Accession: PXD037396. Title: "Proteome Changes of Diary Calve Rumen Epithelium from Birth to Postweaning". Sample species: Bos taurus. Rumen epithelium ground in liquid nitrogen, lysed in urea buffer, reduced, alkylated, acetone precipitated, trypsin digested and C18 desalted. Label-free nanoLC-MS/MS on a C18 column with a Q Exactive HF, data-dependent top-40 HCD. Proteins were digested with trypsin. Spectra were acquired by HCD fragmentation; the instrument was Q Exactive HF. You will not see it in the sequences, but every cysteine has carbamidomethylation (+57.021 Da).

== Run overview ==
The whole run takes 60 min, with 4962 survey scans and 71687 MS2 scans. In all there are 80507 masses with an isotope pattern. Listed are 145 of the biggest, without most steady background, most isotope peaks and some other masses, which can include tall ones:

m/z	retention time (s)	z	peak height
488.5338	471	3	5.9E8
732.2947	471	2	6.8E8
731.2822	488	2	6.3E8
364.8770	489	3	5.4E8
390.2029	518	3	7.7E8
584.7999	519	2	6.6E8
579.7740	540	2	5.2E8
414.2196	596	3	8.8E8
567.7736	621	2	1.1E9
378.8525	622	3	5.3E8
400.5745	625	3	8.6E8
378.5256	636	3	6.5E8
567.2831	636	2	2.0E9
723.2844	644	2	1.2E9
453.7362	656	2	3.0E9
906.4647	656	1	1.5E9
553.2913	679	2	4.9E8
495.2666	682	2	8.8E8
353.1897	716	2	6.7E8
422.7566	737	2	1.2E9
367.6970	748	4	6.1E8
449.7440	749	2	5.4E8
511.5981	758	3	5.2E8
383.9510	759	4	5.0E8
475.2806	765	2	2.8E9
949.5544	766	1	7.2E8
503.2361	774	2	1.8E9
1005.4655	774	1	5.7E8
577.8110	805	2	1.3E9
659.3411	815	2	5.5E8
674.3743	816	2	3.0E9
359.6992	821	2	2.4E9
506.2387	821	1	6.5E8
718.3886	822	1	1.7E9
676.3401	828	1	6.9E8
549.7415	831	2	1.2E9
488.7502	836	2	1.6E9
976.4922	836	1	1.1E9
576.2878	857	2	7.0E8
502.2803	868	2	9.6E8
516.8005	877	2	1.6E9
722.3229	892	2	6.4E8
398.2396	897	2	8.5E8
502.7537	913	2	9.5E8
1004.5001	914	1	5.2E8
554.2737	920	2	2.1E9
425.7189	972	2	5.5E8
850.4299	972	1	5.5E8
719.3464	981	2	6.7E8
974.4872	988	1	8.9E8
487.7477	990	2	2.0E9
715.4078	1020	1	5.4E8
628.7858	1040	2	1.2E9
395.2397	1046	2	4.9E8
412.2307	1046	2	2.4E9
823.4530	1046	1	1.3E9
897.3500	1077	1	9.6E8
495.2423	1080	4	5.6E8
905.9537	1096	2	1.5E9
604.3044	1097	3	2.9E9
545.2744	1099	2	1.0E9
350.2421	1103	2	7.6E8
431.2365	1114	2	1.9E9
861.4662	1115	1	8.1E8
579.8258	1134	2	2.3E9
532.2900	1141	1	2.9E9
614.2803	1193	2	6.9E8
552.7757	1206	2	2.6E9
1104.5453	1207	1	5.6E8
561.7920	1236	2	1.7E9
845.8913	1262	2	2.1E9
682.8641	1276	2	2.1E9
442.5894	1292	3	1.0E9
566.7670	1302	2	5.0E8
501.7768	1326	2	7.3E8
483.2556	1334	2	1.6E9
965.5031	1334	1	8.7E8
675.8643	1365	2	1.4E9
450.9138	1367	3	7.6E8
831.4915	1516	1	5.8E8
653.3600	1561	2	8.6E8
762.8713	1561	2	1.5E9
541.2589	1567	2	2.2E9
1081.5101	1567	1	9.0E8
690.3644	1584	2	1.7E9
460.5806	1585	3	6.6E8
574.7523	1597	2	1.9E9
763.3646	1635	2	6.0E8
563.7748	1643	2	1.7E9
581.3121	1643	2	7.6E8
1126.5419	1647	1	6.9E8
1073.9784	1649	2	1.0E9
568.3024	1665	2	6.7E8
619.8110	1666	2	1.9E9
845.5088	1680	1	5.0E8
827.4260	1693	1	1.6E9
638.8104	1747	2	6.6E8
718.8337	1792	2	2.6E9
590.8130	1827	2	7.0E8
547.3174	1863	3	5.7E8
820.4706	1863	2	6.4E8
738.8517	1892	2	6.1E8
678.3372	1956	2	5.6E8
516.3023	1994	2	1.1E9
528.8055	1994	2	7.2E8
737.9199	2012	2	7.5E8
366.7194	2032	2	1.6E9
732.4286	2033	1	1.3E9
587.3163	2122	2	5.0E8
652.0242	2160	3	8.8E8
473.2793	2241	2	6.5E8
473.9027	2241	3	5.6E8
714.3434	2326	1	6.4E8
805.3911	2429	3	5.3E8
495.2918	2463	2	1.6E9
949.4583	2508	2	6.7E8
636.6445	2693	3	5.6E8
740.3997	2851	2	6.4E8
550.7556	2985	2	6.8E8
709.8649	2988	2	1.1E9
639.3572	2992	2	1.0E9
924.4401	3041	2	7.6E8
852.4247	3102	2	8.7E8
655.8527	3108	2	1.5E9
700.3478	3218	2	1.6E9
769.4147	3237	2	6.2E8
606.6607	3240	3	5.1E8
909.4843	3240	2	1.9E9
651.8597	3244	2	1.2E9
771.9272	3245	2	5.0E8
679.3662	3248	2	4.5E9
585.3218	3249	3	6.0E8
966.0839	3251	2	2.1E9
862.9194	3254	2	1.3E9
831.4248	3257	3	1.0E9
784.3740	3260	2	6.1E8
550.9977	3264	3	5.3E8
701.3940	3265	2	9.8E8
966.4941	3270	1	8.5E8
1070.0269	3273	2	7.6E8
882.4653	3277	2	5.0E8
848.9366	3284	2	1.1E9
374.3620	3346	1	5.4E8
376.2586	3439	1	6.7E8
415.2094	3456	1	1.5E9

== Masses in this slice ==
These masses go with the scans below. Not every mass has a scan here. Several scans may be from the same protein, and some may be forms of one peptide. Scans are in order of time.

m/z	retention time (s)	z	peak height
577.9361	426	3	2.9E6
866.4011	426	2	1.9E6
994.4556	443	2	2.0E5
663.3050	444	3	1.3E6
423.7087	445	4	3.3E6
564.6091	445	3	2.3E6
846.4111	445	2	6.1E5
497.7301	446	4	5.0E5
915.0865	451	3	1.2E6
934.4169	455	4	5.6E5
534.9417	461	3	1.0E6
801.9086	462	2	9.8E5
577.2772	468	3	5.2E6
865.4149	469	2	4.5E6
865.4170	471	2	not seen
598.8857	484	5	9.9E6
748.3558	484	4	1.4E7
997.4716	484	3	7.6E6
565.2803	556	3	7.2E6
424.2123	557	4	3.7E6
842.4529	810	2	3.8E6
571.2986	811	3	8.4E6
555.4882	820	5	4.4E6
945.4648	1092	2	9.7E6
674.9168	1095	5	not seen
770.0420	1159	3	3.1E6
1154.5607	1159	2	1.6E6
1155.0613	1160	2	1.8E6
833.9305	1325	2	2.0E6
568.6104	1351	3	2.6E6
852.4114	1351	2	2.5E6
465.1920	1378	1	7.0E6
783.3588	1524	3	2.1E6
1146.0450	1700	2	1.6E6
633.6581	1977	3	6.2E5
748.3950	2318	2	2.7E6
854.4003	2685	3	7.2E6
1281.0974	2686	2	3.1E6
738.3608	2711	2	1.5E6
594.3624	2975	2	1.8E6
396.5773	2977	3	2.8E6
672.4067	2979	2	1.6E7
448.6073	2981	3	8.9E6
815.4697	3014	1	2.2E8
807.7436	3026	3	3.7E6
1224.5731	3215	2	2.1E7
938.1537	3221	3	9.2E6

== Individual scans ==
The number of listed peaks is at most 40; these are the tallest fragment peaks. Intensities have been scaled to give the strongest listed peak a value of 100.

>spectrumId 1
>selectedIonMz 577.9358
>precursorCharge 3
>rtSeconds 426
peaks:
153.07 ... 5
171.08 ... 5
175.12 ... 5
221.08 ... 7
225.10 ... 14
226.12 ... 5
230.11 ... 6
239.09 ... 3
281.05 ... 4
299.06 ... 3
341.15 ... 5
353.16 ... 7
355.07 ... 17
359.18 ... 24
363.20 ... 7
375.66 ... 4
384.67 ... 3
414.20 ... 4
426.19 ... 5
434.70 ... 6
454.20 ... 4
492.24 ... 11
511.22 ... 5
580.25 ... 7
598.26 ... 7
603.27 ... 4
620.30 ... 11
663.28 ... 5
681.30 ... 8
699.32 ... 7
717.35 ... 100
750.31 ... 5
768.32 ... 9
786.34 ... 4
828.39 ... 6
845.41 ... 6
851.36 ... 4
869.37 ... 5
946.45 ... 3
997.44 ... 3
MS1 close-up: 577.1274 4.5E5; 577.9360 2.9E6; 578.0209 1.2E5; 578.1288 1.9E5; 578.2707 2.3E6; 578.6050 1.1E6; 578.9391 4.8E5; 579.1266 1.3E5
Fragment assignments: y6 (717.35), y6++ (359.18), b2 (225.10), y5 (620.30), y4 (492.24), b8-H2O (768.32), b7-H2O (681.30), b3 (353.16), b6-H2O (580.25), b6 (598.26), y3 (363.20), y7-NH3 (828.39), internal QT (230.11), y7 (845.41), y1 (175.12), b5 (511.22), b9-H2O (869.37), b7-H2O++ (341.15), b8 (786.34), y7-H2O++ (414.20), b4 (454.20), y5-NH3 (603.27), b10-H2O (997.44), b8-H2O++ (384.67), y8 (946.45)
Best match: SHQTGSTSTQPQESTR (confidence 99%)

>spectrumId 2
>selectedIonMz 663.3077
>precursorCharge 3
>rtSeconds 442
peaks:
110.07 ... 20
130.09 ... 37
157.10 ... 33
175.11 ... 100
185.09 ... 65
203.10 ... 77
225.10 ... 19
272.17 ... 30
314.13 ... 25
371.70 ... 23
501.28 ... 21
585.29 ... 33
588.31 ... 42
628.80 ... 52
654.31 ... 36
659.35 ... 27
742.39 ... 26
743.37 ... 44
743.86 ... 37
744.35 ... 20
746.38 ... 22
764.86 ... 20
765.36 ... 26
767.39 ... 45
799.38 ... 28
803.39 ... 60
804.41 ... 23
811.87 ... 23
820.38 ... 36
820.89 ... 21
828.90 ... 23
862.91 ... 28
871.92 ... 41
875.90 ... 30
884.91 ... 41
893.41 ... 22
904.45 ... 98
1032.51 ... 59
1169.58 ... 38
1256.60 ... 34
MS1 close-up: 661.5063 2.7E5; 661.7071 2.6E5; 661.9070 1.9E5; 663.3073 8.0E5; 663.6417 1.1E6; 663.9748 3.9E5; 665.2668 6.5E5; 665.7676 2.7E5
Fragment assignments: a2 (175.11), y9 (904.45), b2 (203.10), b2-H2O (185.09), y8 (803.39), y10 (1032.51), y12++ (628.80), y5 (588.31), y16-NH3++ (884.91), y11 (1169.58), y15-NH3++ (820.38), y12 (1256.60), y11++ (585.29), y2 (272.17), y6 (659.35), y14++ iso1 (765.36), b3-H2O (314.13), y15++ (828.90), y7 (746.38), y16++ (893.41), y4 (501.28), immonium H (110.07), y14++ (764.86), internal SH (225.10)
Best match: TTEQDR[Deamidated]SHQTGSASTQPR (confidence 90%)

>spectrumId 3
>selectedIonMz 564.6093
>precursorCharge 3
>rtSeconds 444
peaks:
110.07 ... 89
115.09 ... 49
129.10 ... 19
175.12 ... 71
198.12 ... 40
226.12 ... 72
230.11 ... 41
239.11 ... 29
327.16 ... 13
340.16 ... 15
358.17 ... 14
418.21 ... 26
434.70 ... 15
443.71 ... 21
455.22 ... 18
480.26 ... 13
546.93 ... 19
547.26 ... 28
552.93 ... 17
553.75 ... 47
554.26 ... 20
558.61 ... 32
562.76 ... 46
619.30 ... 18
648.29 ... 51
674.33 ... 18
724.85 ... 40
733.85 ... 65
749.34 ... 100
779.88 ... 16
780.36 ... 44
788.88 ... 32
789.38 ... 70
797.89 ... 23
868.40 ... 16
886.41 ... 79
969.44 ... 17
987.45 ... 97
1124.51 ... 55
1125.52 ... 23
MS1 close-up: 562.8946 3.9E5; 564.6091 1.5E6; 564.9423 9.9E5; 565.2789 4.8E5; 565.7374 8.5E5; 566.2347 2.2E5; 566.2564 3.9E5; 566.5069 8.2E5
Fragment assignments: y6 (749.34), y8 (987.45), immonium H (110.07), y7 (886.41), b2 (226.12), y1 (175.12), b7-NH3 (789.38), y12++ (733.85), y9 (1124.51), y5 (648.29), y9-H2O++ (553.75), y9++ (562.76), internal QT (230.11), a2 (198.12), y12-H2O++ (724.85), y13-H2O++ (788.88), precursor-H2O+++ (558.61), internal HT (239.11), y4 (547.26), y3 (418.21), y13++ (797.89), y7++ (443.71), y11-H2O++ (674.33), b4 (455.22), y10++ (619.30), y8-H2O (969.44), y7-H2O (868.40), y7-H2O++ (434.70), internal THT (340.16), internal QTQ (358.17), internal TQIH (480.26), b3 (327.16)
Best match: PQTQIHTHTTEQDR (confidence 99%)

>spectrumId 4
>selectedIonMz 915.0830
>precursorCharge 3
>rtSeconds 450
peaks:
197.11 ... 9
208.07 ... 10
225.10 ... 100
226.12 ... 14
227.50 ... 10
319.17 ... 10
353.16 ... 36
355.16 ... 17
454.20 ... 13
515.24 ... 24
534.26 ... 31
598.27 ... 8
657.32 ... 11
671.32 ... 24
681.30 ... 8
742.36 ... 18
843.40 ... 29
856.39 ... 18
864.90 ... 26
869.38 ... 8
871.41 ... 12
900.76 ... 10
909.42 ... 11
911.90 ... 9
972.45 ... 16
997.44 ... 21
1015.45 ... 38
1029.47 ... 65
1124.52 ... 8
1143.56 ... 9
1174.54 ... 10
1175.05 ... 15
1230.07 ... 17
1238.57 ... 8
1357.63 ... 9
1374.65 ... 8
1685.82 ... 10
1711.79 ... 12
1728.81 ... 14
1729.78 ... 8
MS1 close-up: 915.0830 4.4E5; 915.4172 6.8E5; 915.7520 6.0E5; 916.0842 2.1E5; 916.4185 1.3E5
Compared with scan 1, the neutral mass is about 1011.44 Da heavier. Recurring here: scan 1's b2, b3, b4 and b6. Shifted by that mass, divided by the ion's charge: scan 1's y3 to 1374.65 (y13 here), y6 to 1728.81 (y16 here), y6++ to 864.90 (y16++ here).
Fragment assignments: b2 (225.10), y10 (1029.47), b10 (1015.45), b3 (353.16), y5 (534.26), y16++ (864.90), y10++ (515.24), y6 (671.32), b10-H2O (997.44), y16-NH3++ (856.39), y7 (742.36), internal PQE (355.16), y9 (972.45), y16 (1728.81), b4 (454.20), y8 (871.41), precursor-NH3+++ (909.42), y3 (319.17), y13-NH3 (1357.63), a2 (197.11), b9-H2O (869.38), y13 (1374.65), b7-H2O (681.30), b6 (598.27)
Best match: SHQTGSTSTQPQESTR[Deamidated]GTEAHSQSGR (confidence 90%)

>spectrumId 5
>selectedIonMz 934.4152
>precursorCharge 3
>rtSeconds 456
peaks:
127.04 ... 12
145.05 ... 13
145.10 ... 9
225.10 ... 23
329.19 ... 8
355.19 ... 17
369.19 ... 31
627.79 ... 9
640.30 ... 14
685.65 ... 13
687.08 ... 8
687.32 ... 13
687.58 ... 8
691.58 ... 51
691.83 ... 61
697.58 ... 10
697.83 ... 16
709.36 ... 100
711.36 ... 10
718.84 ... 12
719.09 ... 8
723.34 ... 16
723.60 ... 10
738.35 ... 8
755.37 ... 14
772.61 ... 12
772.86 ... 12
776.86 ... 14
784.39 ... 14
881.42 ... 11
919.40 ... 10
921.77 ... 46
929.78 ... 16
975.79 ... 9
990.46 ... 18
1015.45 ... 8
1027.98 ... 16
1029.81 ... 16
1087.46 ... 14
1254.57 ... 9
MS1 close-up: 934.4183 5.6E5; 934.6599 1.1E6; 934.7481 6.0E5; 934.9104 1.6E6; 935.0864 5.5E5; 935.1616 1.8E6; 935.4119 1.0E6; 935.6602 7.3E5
Fragment assignments: b2 (225.10), y10 (1087.46), b10 (1015.45)
Best match: SHQTGSTSTQPQ[Deamidated]ESTRGTETHSQDGR (confidence 25%); alternatively SHQTGSTSTQPQESTRGTETHSQDGR as its M+1 isotope (confidence 20%); alternatively SHQTGSTSTQPQESTRGTETHSQ[Deamidated]DGR (confidence 10%)

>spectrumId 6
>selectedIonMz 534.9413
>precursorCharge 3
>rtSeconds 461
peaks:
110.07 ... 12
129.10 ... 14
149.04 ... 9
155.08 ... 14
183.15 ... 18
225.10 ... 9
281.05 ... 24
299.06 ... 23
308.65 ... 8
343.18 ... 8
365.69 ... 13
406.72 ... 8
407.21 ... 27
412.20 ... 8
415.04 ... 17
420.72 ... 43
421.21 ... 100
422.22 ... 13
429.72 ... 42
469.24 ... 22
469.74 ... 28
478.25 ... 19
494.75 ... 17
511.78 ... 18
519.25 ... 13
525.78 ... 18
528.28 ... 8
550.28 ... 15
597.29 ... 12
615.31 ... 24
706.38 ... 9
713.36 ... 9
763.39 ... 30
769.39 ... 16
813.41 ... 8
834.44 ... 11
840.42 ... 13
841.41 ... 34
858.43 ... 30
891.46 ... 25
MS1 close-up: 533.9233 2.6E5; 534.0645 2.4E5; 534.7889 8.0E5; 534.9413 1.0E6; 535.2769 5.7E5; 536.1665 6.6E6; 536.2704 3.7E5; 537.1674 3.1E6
Fragment assignments: b10++ (420.72), y8 (763.39), y10 (891.46), b7 (615.31), y11++ (494.75), b9 (769.39), y5 (550.28), y1-H2O (129.10), y4 (422.22), b10 (840.42), b7-H2O (597.29), y9 (834.44), y7 (706.38), b6 (528.28), b10-NH3++ (412.20)
Best match: KTGSPGSPGAGGVQSTSK (confidence 90%)

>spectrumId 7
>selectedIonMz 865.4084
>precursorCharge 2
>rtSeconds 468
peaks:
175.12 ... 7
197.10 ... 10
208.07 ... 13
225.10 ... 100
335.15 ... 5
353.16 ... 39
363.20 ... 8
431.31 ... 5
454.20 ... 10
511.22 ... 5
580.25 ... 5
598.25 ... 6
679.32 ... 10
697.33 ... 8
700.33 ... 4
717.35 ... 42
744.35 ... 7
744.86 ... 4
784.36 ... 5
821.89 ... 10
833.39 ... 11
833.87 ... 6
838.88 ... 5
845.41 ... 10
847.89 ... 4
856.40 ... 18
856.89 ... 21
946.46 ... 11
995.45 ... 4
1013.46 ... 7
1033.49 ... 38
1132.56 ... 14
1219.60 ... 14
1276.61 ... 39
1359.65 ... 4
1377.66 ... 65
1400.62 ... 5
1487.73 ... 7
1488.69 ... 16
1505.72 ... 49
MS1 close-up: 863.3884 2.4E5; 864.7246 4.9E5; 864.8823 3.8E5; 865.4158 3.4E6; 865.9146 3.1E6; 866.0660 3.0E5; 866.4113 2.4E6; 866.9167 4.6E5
Fragment assignments: b2 (225.10), y13 (1377.66), y14 (1505.72), y6 (717.35), b3 (353.16), y12 (1276.61), y9 (1033.49), precursor-NH3++ (856.89), precursor-H2O++ (856.40), y14-NH3 (1488.69), y10 (1132.56), y11 (1219.60), y8 (946.46), b7-H2O (679.32), a2 (197.10), y15++ (821.89), b4 (454.20), y7 (845.41), y3 (363.20), b7 (697.33), y1 (175.12), y14-H2O++ (744.35), b10 (1013.46), b6 (598.25), b6-H2O (580.25), b8 (784.36), b5 (511.22), b3-H2O (335.15), y13-H2O (1359.65), b10-H2O (995.45), y6-NH3 (700.33)
Best match: SHQTGSVSTQPQESTR (confidence 99%)

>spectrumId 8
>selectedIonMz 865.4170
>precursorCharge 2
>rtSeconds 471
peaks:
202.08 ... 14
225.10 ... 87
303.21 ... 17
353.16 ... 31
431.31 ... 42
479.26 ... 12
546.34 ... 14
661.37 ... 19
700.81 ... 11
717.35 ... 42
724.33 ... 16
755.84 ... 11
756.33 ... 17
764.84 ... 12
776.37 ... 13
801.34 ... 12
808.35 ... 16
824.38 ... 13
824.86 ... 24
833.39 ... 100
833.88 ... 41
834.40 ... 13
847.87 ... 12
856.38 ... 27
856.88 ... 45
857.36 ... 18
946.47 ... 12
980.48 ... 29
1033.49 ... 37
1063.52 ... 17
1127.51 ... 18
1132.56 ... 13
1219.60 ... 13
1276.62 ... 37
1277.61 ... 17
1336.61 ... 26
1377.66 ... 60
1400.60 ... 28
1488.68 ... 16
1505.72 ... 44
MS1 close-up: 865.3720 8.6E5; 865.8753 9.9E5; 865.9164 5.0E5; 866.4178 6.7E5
Same precursor as scan 7 and at about the same time. Recurring here: that scan's y6, y8, y9, y10, y11, y12, y13 and y14.
Fragment assignments: b2 (225.10), y13 (1377.66), y14 (1505.72), y6 (717.35), y12 (1276.62), y9 (1033.49), b3 (353.16), y14-NH3 (1488.68), y10 (1132.56), y11 (1219.60), y8 (946.47)
Best match: SHQTGSVSTQPQESTR (confidence 90%)

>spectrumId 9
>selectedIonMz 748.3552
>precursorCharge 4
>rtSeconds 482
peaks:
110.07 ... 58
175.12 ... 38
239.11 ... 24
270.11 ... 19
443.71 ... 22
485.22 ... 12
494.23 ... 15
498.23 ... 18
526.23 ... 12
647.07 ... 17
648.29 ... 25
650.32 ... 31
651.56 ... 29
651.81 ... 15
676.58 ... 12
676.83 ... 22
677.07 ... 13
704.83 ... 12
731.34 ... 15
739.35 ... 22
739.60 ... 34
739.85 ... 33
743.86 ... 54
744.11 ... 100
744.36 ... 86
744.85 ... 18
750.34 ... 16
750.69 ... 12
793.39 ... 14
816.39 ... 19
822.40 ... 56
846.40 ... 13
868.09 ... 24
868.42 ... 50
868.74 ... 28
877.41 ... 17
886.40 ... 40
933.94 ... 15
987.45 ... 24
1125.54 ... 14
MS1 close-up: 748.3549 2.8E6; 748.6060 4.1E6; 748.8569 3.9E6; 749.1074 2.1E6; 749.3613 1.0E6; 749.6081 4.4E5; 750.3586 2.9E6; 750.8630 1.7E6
Relative to scan 3, the neutral mass is about 1298.59 Da heavier. Recurring here: scan 3's y1, y5, y7, y7++ and y8.
Fragment assignments: precursor-NH3++++ (744.11), precursor-NH3++++ iso1 (744.36), immonium H (110.07), y21+++ (822.40), precursor-H2O++++ (743.86), b16-H2O++ (868.42), y7 (886.40), y1 (175.12), y16+++ (650.32), y5 (648.29), internal TH (239.11), y22+++ (868.09), y8 (987.45), y7++ (443.71), b3-H2O (270.11), a5 (498.23), b16++ (877.41), y8++ (494.23), y6-H2O (731.34), b17++ (933.94), y20+++ (793.39), y19++ (1125.54), y14++ (846.40), y19+++ (750.69), y8-H2O++ (485.22), b5 (526.23)
Best match: GTETHSQTAETRPQTQIHTHTTEQDR (confidence 90%)

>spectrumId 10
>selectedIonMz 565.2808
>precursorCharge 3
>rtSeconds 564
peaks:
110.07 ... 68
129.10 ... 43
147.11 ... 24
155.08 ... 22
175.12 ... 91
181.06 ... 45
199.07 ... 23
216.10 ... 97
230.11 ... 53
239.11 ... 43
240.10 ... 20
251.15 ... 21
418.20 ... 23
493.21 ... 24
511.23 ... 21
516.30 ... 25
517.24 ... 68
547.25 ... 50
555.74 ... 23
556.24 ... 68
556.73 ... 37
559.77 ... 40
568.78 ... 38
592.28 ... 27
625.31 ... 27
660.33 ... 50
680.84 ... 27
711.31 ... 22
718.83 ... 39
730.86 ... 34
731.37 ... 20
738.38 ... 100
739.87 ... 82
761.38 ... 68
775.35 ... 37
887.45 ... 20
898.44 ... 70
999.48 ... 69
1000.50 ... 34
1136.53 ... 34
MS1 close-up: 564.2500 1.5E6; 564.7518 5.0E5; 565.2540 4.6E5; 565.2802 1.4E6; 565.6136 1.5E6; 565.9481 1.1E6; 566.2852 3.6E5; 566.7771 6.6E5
Fragment assignments: b2 (216.10), y1 (175.12), y12++ (739.87), y7 (898.44), y8 (999.48), y6 (761.38), immonium H (110.07), internal QT (230.11), y5 (660.33), y4 (547.25), internal HT (239.11), y9-H2O++ (559.77), y9++ (568.78), y12-H2O++ (730.86), y9 (1136.53), y10++ (625.31), y11-NH3++ (680.84), y3 (418.20), b2-NH3 (199.07)
Best match: SQTQIHTHTLEQDR (confidence 99%)

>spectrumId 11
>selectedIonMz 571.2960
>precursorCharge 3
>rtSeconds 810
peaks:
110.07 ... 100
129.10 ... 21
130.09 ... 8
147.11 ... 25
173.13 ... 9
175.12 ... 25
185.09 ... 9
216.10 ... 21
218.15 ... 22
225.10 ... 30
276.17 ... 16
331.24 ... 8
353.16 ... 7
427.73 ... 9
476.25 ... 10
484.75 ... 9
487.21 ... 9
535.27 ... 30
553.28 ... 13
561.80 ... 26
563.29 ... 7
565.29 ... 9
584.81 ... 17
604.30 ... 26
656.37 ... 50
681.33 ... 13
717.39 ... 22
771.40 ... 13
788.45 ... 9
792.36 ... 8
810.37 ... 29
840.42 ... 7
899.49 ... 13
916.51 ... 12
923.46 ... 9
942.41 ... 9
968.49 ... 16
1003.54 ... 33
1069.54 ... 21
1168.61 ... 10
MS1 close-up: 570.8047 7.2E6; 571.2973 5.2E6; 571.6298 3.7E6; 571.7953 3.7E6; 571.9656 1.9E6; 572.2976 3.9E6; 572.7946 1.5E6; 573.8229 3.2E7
Fragment assignments: immonium H (110.07), y10++ (535.27), y5 (604.30), y1 (175.12), y6 (717.39), internal SQ (216.10), y10 (1069.54), y11++ (584.81), y9 (968.49), y2 (276.17), y4 (476.25), y11 (1168.61), y9++ (484.75), precursor-H2O+++ (565.29), y7++ (427.73), b9-H2O (840.42), internal TGGH (353.16)
Best match: QTSQVVTGGHIQAETR (confidence 99%)

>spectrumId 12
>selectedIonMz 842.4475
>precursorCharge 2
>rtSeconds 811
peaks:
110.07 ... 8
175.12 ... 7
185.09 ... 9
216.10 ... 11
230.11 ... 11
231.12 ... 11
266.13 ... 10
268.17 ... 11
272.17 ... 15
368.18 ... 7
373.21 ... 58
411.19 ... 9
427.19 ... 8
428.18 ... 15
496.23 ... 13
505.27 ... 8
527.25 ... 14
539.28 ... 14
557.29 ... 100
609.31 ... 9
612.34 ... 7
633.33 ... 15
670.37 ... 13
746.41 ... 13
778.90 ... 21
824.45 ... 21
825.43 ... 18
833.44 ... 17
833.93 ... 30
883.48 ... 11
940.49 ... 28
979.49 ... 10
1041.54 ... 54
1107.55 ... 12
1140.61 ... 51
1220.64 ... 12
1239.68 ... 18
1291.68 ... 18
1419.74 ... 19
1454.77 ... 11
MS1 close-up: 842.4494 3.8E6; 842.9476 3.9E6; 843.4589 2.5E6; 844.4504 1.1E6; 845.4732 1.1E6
Fragment assignments: y9 (1041.54), y10 (1140.61), precursor-NH3++ (833.93), y8 (940.49), y11 (1239.68), precursor-H2O++ (833.44), y5 (633.33), b4-NH3 (428.18), b5-NH3 (527.25), y6 (746.41), y7 (883.48), internal SQ (216.10), y13 (1454.77), b2 (230.11), immonium H (110.07), b4-H2O (427.19), y4 (505.27), y1 (175.12)
Best match: QTSQVVTGHIQTQTR (confidence 99%)

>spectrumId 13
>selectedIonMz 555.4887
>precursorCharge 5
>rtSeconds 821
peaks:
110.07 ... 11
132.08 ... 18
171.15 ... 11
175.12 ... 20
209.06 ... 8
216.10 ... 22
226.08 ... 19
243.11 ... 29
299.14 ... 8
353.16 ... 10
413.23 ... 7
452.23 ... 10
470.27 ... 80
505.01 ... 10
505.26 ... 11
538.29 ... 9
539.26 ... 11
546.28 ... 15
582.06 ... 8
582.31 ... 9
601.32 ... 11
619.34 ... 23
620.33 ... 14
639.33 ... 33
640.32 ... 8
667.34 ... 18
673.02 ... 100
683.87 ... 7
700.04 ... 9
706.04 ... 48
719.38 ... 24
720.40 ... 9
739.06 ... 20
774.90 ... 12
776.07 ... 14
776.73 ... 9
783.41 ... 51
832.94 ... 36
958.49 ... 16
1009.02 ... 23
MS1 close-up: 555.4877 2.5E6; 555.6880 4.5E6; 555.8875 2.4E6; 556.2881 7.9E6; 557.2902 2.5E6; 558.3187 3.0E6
Fragment assignments: y18+++ (673.02), y13++ (783.41), y19+++ (706.04), y14++ (832.94), y17+++ (639.33), b2 (243.11), y12++ (719.38), y18++ (1009.02), y10++ (619.34), internal SQ (216.10), y1 (175.12), y20+++ (739.06), b2-NH3 (226.08), y17++ (958.49), y16+++ (620.33), y13-NH3++ (774.90), immonium H (110.07), y15+++ (601.32), internal TGGH (353.16), y11++ (683.87), y10+++ (413.23)
Best match: NQTSQVVTGGHVQAETRPQTQTHIR (confidence 99%)

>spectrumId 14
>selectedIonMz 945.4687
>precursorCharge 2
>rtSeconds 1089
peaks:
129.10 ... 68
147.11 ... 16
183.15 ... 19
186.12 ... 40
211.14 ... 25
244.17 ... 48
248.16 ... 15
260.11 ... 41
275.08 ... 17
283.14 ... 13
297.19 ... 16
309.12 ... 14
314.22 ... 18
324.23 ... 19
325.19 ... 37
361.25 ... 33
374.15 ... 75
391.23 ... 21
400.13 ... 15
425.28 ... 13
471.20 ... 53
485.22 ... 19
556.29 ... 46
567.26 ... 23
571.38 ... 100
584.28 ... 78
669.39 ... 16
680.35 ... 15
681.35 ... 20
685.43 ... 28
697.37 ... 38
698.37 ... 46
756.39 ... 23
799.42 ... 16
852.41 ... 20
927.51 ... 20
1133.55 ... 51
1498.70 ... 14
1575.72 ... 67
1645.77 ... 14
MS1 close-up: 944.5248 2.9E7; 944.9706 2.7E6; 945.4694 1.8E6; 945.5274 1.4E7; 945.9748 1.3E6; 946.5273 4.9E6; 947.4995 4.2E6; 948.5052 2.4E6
Fragment assignments: y1-H2O (129.10), y14 (1575.72), y10 (1133.55), y2 (244.17), b2 (186.12), b7 (756.39), y3 (391.23), y15++ (852.41), b3 (314.22), y1 (147.11), b3-NH3 (297.19), b15 (1645.77), b14 (1498.70)
Best match: GKKPTEDPTNDTVDFPK as its M+1 isotope (confidence 90%)

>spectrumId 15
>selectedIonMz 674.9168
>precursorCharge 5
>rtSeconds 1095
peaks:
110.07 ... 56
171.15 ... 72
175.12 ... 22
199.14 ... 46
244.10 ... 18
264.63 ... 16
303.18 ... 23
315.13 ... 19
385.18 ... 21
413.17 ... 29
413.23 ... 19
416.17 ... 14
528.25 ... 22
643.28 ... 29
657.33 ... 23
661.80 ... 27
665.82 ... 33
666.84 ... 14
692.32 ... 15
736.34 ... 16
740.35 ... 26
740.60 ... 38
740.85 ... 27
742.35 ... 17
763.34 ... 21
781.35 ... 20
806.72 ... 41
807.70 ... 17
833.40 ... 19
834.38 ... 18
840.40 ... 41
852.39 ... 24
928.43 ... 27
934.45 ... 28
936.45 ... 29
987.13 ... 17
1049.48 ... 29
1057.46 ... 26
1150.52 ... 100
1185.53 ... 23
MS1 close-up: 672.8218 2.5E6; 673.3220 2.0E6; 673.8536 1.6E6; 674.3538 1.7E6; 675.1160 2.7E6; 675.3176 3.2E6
Fragment assignments: internal VV-CO (171.15), immonium H (110.07), internal VV (199.14), y21+++ (806.72), y22+++ (840.40), b12-H2O (1049.48), y5 (643.28), y10++ (661.80), y7 (928.43), y8 (1057.46), b9 (852.39), y9 (1185.53), y1 (175.12), y4 (528.25), b8-H2O (763.34), b8 (781.35), internal QGE (315.13), y3 (413.23), b9-H2O (834.38), y6 (742.35), y4++ (264.63)
Best match: SSTHPPSSATGGQGERDPTVVHQEWVDDHTR (confidence 90%)

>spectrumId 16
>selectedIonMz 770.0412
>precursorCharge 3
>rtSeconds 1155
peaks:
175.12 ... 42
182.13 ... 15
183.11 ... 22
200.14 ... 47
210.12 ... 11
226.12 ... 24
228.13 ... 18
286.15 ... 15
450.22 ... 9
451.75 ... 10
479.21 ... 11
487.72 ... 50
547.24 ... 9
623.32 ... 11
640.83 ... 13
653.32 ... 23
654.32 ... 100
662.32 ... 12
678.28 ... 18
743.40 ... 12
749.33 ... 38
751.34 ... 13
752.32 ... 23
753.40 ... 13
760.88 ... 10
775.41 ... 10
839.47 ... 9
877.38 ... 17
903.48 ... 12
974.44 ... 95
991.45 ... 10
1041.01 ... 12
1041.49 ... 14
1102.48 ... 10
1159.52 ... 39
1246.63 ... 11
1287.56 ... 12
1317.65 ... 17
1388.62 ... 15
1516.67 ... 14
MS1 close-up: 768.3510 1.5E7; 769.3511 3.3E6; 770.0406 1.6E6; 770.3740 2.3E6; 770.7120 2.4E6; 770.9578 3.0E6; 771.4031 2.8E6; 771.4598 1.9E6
Fragment assignments: y8 (974.44), y8++ (487.72), a2 (200.14), y1 (175.12), y11 (1159.52), y6 (749.33), internal PQ (226.12), b2 (228.13), y5 (678.28), y7 (877.38), b14-NH3 (1317.65), y13 (1388.62), y14 (1516.67), b7-NH3 (662.32), y12 (1287.56), b9-NH3 (903.48), y20++ (1041.01), y8-NH3++ (479.21), b13-NH3 (1246.63), b13-H2O++ (623.32), b2-H2O (210.12), b8-NH3 (775.41), y19++ (991.45), b9-H2O++ (451.75), y10 (1102.48), y4 (547.24)
Best match: QVVTGGHIQTQGGAPQAMEQDR (confidence 99%)

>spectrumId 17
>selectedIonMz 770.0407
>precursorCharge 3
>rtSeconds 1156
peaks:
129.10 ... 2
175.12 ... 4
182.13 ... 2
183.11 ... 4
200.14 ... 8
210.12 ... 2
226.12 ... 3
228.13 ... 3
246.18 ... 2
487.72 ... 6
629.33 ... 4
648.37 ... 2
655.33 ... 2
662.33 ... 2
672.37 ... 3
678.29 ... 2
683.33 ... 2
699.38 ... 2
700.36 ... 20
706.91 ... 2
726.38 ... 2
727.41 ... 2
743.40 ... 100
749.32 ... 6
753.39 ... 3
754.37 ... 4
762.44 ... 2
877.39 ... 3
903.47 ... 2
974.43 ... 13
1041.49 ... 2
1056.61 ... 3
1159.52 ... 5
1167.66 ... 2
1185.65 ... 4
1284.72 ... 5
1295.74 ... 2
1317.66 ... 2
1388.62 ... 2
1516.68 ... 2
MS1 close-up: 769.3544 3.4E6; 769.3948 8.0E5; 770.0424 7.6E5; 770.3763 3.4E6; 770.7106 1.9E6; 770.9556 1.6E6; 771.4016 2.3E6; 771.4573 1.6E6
The same precursor as scan 16 and at about the same time. Recurring here: scan 16's y5, y6, y7, y8, y8++, y11, y13 and y14.
Fragment assignments: y8 (974.43), a2 (200.14), y8++ (487.72), y6 (749.32), y11 (1159.52), y1 (175.12), b2 (228.13), internal GAP (226.12), y7 (877.39), y5 (678.29), b14-NH3 (1317.66), b2-H2O (210.12), y13 (1388.62), b9-NH3 (903.47), y14 (1516.68), b7-NH3 (662.33)
Best match: QVVTGGHIQTQGGAPQAMEQDR (confidence 90%)
Probably mixed in: KKVEAQLQELQVK (2+, m/z 770.96): y2 (246.18), y9 (1056.61), y10 (1185.65), y11 (1284.72), b11 (1295.74)

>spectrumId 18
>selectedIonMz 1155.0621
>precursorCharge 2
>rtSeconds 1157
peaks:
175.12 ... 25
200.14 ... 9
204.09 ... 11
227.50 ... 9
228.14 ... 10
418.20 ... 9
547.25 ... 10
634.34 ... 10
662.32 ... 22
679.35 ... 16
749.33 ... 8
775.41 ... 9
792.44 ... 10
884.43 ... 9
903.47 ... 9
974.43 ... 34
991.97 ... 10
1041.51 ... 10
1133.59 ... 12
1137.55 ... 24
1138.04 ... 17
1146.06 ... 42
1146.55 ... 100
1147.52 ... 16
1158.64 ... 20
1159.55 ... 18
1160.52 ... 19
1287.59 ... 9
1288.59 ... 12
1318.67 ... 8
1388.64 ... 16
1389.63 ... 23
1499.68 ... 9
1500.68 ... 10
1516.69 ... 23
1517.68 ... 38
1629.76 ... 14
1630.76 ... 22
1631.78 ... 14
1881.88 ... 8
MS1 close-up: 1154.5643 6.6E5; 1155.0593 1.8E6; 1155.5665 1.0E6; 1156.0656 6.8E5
Fragment assignments: precursor-NH3++ (1146.06), y14 iso1 (1517.68), y8 (974.43), y1 (175.12), y14 (1516.69), y13 iso1 (1389.63), y15 iso1 (1630.76), b7-NH3 (662.32), b7 (679.35), y13 (1388.64), y15 (1629.76), y12 iso1 (1288.59), b2 (228.14), y14-NH3 iso1 (1500.68), b8 (792.44), y4 (547.25), b9-NH3 (903.47), b8-NH3 (775.41), a2 (200.14), y3 (418.20), y14-NH3 (1499.68), y12 (1287.59), y6 (749.33)
Best match: QVVTGGHIQTQGGAPQAMEQDR as its M+1 isotope (confidence 80%); alternatively QVVTGGHIQ[Deamidated]TQGGAPQAMEQDR (confidence 5%)

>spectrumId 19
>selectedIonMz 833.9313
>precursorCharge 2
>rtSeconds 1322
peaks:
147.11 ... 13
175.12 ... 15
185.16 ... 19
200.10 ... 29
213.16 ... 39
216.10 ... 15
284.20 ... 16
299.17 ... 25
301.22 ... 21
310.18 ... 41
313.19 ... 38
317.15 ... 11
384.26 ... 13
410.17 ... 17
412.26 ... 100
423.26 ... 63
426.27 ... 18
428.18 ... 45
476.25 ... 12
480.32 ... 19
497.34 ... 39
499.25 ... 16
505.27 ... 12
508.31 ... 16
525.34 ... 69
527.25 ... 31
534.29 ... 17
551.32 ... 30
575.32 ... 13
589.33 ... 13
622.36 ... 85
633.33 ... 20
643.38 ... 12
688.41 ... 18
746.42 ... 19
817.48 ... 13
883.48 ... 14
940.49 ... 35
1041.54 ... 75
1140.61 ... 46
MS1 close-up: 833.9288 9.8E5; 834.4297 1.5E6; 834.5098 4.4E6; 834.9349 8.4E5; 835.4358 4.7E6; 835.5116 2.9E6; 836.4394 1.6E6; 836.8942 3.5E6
Relative to scan 12, the neutral mass is about 17.03 Da lighter. The peaks in common include that scan's y1, y4, y5, y6, y7, y8, y9 and y10.
Fragment assignments: y9 (1041.54), y10 (1140.61), b4 (428.18), y8 (940.49), b5 (527.25), y5 (633.33), y6 (746.42), b4-H2O (410.17), a5 (499.25), y1 (175.12), y7 (883.48), y4 (505.27), internal TSQ (317.15)
Best match: [Gln->pyro-Glu]-QTSQVVTGHIQTQTR (confidence 99%)

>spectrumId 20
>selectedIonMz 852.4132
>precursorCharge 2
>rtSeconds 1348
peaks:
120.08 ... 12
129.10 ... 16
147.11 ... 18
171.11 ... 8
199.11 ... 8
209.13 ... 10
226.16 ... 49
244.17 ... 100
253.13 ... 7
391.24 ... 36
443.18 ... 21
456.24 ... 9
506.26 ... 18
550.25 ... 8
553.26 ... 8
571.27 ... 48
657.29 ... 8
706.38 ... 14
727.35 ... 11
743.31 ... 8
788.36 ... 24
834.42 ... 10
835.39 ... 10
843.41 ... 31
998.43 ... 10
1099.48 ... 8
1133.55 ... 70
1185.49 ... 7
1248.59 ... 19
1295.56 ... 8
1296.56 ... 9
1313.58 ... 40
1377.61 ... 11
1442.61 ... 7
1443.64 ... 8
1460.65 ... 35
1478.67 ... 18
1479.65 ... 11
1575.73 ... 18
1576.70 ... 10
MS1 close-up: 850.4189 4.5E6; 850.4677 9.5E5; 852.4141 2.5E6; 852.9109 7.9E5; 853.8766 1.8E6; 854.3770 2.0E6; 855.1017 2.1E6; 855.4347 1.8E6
Fragment assignments: y2 (244.17), y10 (1133.55), b2 (226.16), b5 (571.27), b12 (1313.58), y3 (391.24), b13 (1460.65), precursor-H2O++ (843.41), y14++ (788.36), internal PTED (443.18), y11 (1248.59), y14 (1575.73), y13 (1478.67), y4 (506.26), y1 (147.11), y1-H2O (129.10), y6 (706.38), immonium F (120.08), y12 (1377.61), b9 (998.43), b2-NH3 (209.13), b12-NH3 (1296.56), b4 (456.24), b10 (1099.48), b12++ (657.29), b10++ (550.25), internal PT (199.11), b13-NH3 (1443.64), b5-H2O (553.26), b12-H2O (1295.56), internal PT-CO (171.11)
Best match: KPTEDPTNDTVDFPK (confidence 99%)

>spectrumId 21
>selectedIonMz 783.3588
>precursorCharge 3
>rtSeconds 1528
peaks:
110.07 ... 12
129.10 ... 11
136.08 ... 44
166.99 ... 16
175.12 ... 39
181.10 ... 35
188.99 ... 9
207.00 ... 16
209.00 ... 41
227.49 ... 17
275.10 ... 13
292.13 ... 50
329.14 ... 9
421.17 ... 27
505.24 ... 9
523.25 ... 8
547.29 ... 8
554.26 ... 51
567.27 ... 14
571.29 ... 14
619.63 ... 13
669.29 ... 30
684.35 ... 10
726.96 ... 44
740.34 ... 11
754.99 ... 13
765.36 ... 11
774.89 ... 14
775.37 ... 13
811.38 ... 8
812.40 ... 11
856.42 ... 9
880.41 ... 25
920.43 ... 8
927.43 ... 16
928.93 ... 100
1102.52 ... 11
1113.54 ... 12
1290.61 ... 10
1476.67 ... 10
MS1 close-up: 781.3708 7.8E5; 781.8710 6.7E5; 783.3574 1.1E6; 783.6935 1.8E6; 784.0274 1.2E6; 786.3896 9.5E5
Fragment assignments: y19++ (928.93), b2 (292.13), immonium Y (136.08), b6-NH3 (669.29), b3 (421.17), y18++ (880.41), b2-NH3 (275.10), immonium H (110.07), y7 (740.34), y11 (1102.52), y1-H2O (129.10), y13 (1290.61), y15 (1476.67), internal QEA (329.14), y8 (811.38), y10++ (523.25), y19-NH3++ (920.43)
Best match: YQEAPPSVAN[Deamidated]STGPHAASCFGAK (confidence 85%)

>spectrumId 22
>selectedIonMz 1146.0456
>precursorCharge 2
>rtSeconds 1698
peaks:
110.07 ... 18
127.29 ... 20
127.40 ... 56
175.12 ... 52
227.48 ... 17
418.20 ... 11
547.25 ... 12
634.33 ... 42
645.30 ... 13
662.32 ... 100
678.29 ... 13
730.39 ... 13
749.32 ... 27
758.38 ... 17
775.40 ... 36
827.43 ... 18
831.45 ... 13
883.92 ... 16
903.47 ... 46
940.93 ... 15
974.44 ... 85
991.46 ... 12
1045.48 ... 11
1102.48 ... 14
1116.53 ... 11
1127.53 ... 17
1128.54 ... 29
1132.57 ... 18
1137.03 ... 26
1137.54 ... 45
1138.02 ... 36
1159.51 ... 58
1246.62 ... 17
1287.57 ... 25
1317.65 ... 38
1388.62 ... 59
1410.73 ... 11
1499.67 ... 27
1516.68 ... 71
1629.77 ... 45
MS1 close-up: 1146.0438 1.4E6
Against scan 17, this peptide measures about 17.02 Da lighter. The peaks in common include that scan's y1, y5, y6, y8, y11, y13 and y14.
Fragment assignments: b7 (662.32), y8 (974.44), y14 (1516.68), y13 (1388.62), y11 (1159.51), y1 (175.12), b9 (903.47), y15 (1629.77), precursor-NH3++ (1137.54), a7 (634.33), b14 (1317.65), b8 (775.40), y6 (749.32), precursor-H2O++ (1137.03), y12 (1287.57), b11 (1132.57), immonium H (110.07), b13 (1246.62), b8-NH3 (758.38), y16++ (883.92), y18++ (940.93), b7-NH3 (645.30), y5 (678.29), y19++ (991.46), y4 (547.25), y3 (418.20), y9 (1045.48)
Best match: [Gln->pyro-Glu]-QVVTGGHIQTQGGAPQAMEQDR (confidence 99%)

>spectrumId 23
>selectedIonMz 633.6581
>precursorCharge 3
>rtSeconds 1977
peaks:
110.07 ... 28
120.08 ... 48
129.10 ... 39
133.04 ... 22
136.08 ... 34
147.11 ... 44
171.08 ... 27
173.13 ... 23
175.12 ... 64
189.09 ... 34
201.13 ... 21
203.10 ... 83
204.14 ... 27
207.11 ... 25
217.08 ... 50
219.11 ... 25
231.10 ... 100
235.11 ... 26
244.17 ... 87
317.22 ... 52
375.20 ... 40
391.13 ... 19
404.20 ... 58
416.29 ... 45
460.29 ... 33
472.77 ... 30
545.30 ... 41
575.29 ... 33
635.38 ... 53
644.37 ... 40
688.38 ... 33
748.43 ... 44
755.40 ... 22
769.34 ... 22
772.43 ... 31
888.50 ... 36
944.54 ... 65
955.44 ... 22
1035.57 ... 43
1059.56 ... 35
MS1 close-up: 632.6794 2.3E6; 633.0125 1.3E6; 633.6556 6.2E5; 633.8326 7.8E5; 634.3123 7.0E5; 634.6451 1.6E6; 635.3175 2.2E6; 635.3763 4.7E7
Fragment assignments: y1 (175.12), y4 (545.30), y5 (644.37), y6 (772.43), immonium H (110.07), b6 (769.34), y6-NH3 (755.40), immonium C(cam) (133.04)
Best match: VLCHMQLSSAQVEQLR (confidence 90%)

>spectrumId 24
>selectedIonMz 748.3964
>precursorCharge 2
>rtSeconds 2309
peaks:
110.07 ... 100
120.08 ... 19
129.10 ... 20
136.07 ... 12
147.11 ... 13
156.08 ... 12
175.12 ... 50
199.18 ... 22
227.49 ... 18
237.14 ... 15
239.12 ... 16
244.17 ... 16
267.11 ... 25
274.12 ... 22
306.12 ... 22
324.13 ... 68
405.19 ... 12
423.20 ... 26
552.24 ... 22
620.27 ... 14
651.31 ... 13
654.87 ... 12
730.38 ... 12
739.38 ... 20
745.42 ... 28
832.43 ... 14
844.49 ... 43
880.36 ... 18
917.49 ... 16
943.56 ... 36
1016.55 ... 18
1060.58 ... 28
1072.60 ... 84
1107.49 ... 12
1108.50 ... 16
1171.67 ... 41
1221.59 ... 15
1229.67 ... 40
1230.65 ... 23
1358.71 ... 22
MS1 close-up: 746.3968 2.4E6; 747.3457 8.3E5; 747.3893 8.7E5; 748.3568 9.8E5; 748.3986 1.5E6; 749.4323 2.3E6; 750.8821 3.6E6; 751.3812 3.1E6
Fragment assignments: immonium H (110.07), y9 (1072.60), b3 (324.13), y1 (175.12), y7 (844.49), y10 (1171.67), y8 (943.56), y6 (745.42), b4 (423.20), b3-H2O (306.12), internal HV (237.14), b6 (651.31), y11++ (654.87), b4-H2O (405.19)
Best match: EGHVEVVSELLQR as its M+1 isotope (confidence 90%)

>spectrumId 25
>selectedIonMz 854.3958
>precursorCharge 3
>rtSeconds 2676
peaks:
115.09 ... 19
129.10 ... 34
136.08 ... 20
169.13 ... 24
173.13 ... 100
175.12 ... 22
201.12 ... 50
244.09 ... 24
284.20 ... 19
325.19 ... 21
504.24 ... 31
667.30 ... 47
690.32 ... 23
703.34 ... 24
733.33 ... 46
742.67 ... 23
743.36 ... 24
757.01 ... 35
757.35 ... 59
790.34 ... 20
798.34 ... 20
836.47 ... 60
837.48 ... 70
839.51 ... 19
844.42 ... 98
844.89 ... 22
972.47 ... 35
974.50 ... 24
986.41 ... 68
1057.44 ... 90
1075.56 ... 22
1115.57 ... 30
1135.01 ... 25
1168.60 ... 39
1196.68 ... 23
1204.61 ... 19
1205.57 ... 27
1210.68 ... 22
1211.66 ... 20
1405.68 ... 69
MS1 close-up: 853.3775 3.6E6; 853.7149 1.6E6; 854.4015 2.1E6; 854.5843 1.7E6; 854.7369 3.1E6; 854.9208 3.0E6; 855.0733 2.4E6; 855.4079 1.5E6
Fragment assignments: a2 (173.13), y9 (1057.44), b13 (1405.68), y8 (986.41), b2 (201.12), y5 (667.30), y1-H2O (129.10), y4 (504.24), b13++ (703.34), b8 (974.50), b9 (1075.56), y6 (798.34), immonium Y (136.08), b10 (1204.61)
Best match: TVYLVHNFTESGGVAMGMYNQDK (confidence 90%)

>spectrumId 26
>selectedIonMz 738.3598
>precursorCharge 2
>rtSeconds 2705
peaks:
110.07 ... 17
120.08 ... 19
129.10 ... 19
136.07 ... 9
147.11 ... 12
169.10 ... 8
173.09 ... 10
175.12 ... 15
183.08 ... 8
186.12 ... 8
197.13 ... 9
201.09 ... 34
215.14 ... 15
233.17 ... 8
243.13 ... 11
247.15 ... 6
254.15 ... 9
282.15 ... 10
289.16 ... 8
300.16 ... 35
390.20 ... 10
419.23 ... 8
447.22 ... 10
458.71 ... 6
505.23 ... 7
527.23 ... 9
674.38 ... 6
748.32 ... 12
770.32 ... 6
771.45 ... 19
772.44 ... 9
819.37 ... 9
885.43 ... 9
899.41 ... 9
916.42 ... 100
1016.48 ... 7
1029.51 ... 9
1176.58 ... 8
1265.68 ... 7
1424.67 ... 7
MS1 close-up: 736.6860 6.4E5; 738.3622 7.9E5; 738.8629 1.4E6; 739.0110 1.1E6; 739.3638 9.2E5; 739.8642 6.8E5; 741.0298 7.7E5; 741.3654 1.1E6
Fragment assignments: y8 (916.42), b3 (300.16), b2 (201.09), y1-H2O (129.10), immonium F (120.08), y1 (147.11), y6 (748.32), b4 (447.22), b3-H2O (282.15), y3 (390.20), a2 (173.09), y9 (1029.51), y8-NH3 (899.41), y7 (819.37), internal PAGWD (527.23), y10 (1176.58), a4 (419.23), internal PA (169.10), b2-H2O (183.08), y4 (505.23), internal VF (247.15), y8++ (458.71)
Best match: EAVFIPAGWDNEK (confidence 99%)

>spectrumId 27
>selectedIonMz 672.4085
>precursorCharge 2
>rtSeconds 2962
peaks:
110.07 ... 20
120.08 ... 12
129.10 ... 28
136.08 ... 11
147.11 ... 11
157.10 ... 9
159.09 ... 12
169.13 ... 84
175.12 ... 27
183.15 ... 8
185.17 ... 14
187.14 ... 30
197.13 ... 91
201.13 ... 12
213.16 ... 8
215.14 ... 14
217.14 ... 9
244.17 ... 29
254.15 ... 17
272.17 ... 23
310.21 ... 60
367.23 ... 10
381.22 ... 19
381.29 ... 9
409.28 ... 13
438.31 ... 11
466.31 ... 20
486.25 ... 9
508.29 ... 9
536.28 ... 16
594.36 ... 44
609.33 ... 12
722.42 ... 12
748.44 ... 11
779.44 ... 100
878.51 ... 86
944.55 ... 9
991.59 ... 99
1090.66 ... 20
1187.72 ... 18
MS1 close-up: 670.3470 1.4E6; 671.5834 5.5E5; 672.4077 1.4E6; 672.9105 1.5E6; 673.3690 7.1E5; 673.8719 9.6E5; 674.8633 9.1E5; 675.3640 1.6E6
Fragment assignments: y7 (779.44), y9 (991.59), internal VP (197.13), y8 (878.51), internal VP-CO (169.13), internal PVL (310.21), y11++ (594.36), y2 (244.17), a2 (129.10), immonium H (110.07), y10 (1090.66), b5 (466.31), y3 (381.22), y11 (1187.72), b3 (254.15), internal VPVL (409.28), y5 (609.33), y6 (722.42), y1 (147.11), a5 (438.31), b2 (157.10)
Best match: GVPVLVGLLDHPK (confidence 99%)

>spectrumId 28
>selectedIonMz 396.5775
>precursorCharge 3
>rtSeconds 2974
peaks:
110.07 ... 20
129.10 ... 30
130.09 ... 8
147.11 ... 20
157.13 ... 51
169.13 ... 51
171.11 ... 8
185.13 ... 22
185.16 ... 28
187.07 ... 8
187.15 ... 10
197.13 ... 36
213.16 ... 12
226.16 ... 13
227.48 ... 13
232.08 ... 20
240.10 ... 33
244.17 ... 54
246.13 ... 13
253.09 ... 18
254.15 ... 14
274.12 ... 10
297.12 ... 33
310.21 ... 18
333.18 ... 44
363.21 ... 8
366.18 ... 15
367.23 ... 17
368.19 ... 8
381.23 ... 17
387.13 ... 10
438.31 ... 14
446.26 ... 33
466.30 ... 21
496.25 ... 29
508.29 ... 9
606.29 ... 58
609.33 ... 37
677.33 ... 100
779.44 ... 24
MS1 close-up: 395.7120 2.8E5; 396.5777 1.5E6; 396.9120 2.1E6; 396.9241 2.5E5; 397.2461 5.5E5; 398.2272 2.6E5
Relative to scan 27, the neutral mass is about 156.09 Da lighter. Recurring here: that scan's y1, y2, y3, y5 and y7. Shifted by that mass: that scan's b5 to 310.21 (b3 here).
Fragment assignments: y2 (244.17), a2 (169.13), y5 (609.33), b2 (197.13), y1-H2O (129.10), y4 (496.25), y7 (779.44), b5 (466.30), y1 (147.11), immonium H (110.07), b3 (310.21), y3 (381.23), internal LDH (366.18), a5 (438.31), y2-H2O (226.16), y1-NH3 (130.09)
Best match: PVLVGLLDHPK (confidence 99%)

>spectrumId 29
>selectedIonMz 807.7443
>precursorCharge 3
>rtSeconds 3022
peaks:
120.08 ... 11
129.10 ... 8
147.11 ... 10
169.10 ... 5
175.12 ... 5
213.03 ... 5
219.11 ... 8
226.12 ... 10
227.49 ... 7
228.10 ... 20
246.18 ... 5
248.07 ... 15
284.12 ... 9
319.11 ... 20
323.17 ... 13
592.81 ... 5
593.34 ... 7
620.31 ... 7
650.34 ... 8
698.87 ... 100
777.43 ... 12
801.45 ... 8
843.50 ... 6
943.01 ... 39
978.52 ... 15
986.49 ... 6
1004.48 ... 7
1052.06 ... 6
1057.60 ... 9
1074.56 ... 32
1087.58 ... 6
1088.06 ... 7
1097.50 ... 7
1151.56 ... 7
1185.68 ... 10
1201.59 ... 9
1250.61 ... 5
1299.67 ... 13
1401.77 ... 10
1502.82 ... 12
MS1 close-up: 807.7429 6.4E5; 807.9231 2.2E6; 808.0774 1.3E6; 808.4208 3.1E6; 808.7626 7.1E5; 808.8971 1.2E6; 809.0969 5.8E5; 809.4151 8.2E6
Fragment assignments: y18++ (943.01), b3 (319.11), y19++ (978.52), b2 (248.07), y14 (1502.82), immonium F (120.08), y13 (1401.77), y10 (1057.60), internal PAD (284.12), y15++ (801.45), y21++ (1087.58), y8 (843.50), y20++ (1052.06), y1 (175.12)
Best match: SCAFAPADVTSEKDVQAALTLAR (confidence 99%)

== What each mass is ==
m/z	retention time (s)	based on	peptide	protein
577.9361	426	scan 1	SHQTGSTSTQPQESTR	CRNN
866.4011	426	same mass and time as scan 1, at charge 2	SHQTGSTSTQPQESTR	CRNN
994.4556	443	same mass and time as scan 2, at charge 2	TTEQDR[Deamidated]SHQTGSASTQPR	CRNN
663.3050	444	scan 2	TTEQDR[Deamidated]SHQTGSASTQPR	CRNN
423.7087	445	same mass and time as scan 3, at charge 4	PQTQIHTHTTEQDR	CRNN
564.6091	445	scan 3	PQTQIHTHTTEQDR	CRNN
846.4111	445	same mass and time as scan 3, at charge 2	PQTQIHTHTTEQDR	CRNN
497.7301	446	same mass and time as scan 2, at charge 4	TTEQDR[Deamidated]SHQTGSASTQPR	CRNN
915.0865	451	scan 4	SHQTGSTSTQPQESTR[Deamidated]GTEAHSQSGR	CRNN
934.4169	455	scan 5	SHQTGSTSTQPQ[Deamidated]ESTRGTETHSQDGR (only a guess)	CRNN, if the peptide is right
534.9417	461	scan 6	KTGSPGSPGAGGVQSTSK	DYNC1LI2
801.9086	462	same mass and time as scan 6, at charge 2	KTGSPGSPGAGGVQSTSK	DYNC1LI2
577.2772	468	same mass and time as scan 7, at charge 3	SHQTGSVSTQPQESTR	CRNN
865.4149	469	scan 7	SHQTGSVSTQPQESTR	CRNN
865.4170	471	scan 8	SHQTGSVSTQPQESTR	CRNN
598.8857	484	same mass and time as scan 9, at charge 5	GTETHSQTAETRPQTQIHTHTTEQDR	CRNN
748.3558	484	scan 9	GTETHSQTAETRPQTQIHTHTTEQDR	CRNN
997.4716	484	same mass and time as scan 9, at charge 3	GTETHSQTAETRPQTQIHTHTTEQDR	CRNN
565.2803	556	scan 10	SQTQIHTHTLEQDR	CRNN
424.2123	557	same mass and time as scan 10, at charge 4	SQTQIHTHTLEQDR	CRNN
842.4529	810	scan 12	QTSQVVTGHIQTQTR	CRNN
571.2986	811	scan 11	QTSQVVTGGHIQAETR	CRNN
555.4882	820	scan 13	NQTSQVVTGGHVQAETRPQTQTHIR	CRNN
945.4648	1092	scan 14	GKKPTEDPTNDTVDFPK as its M+1 isotope	CTNND1
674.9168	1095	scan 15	SSTHPPSSATGGQGERDPTVVHQEWVDDHTR	CRNN
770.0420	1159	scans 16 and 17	QVVTGGHIQTQGGAPQAMEQDR	CRNN
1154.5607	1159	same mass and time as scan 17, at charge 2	QVVTGGHIQTQGGAPQAMEQDR	CRNN
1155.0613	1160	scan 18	QVVTGGHIQTQGGAPQAMEQDR as its M+1 isotope (uncertain)	CRNN
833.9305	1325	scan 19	[Gln->pyro-Glu]-QTSQVVTGHIQTQTR	CRNN
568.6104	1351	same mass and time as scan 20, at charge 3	KPTEDPTNDTVDFPK	CTNND1
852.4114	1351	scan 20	KPTEDPTNDTVDFPK	CTNND1
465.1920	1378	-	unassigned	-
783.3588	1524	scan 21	YQEAPPSVAN[Deamidated]STGPHAASCFGAK	CTNND1
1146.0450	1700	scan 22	[Gln->pyro-Glu]-QVVTGGHIQTQGGAPQAMEQDR	CRNN
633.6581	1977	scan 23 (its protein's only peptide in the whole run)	VLCHMQLSSAQVEQLR	TM9SF1 (rests on one peptide)
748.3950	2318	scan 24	EGHVEVVSELLQR as its M+1 isotope	-
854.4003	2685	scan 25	TVYLVHNFTESGGVAMGMYNQDK	IDH1
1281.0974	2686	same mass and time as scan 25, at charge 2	TVYLVHNFTESGGVAMGMYNQDK	IDH1
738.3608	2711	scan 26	EAVFIPAGWDNEK	DYNC1LI2
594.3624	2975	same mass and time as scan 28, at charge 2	PVLVGLLDHPK	CTNND1
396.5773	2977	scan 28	PVLVGLLDHPK	CTNND1
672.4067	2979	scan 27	GVPVLVGLLDHPK	CTNND1
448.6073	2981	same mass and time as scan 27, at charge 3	GVPVLVGLLDHPK	CTNND1
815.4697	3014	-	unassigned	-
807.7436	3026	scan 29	SCAFAPADVTSEKDVQAALTLAR	HSD17B10
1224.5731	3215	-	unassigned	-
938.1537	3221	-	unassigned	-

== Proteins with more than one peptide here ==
- Scans 1, 2, 3, 4, 7, 8, 9, 10, 11, 12, 13, 15, 16, 17, 18, 19 and 22: 12 peptides of Cornulin (CRNN, A0A3Q1M0A1). These scans cover residues 263-288, 397-412, 423-438, 447-464, 495-549, 585-609, 658-673, 687-708 and 764-794 of its 841 residues. Scan 5 may belong here too.
- Scans 6 and 26: 2 peptides of Dynein light intermediate chain (DYNC1LI2, A0AAA9TTF2). These scans cover residues 306-318 and 440-457 of its 490 residues.
- Scans 14, 20, 21, 27 and 28: 5 peptides of Catenin delta 1 (CTNND1, A0A3Q1M1Q5). These scans cover residues 409-421, 600-622 and 632-648 of its 938 residues.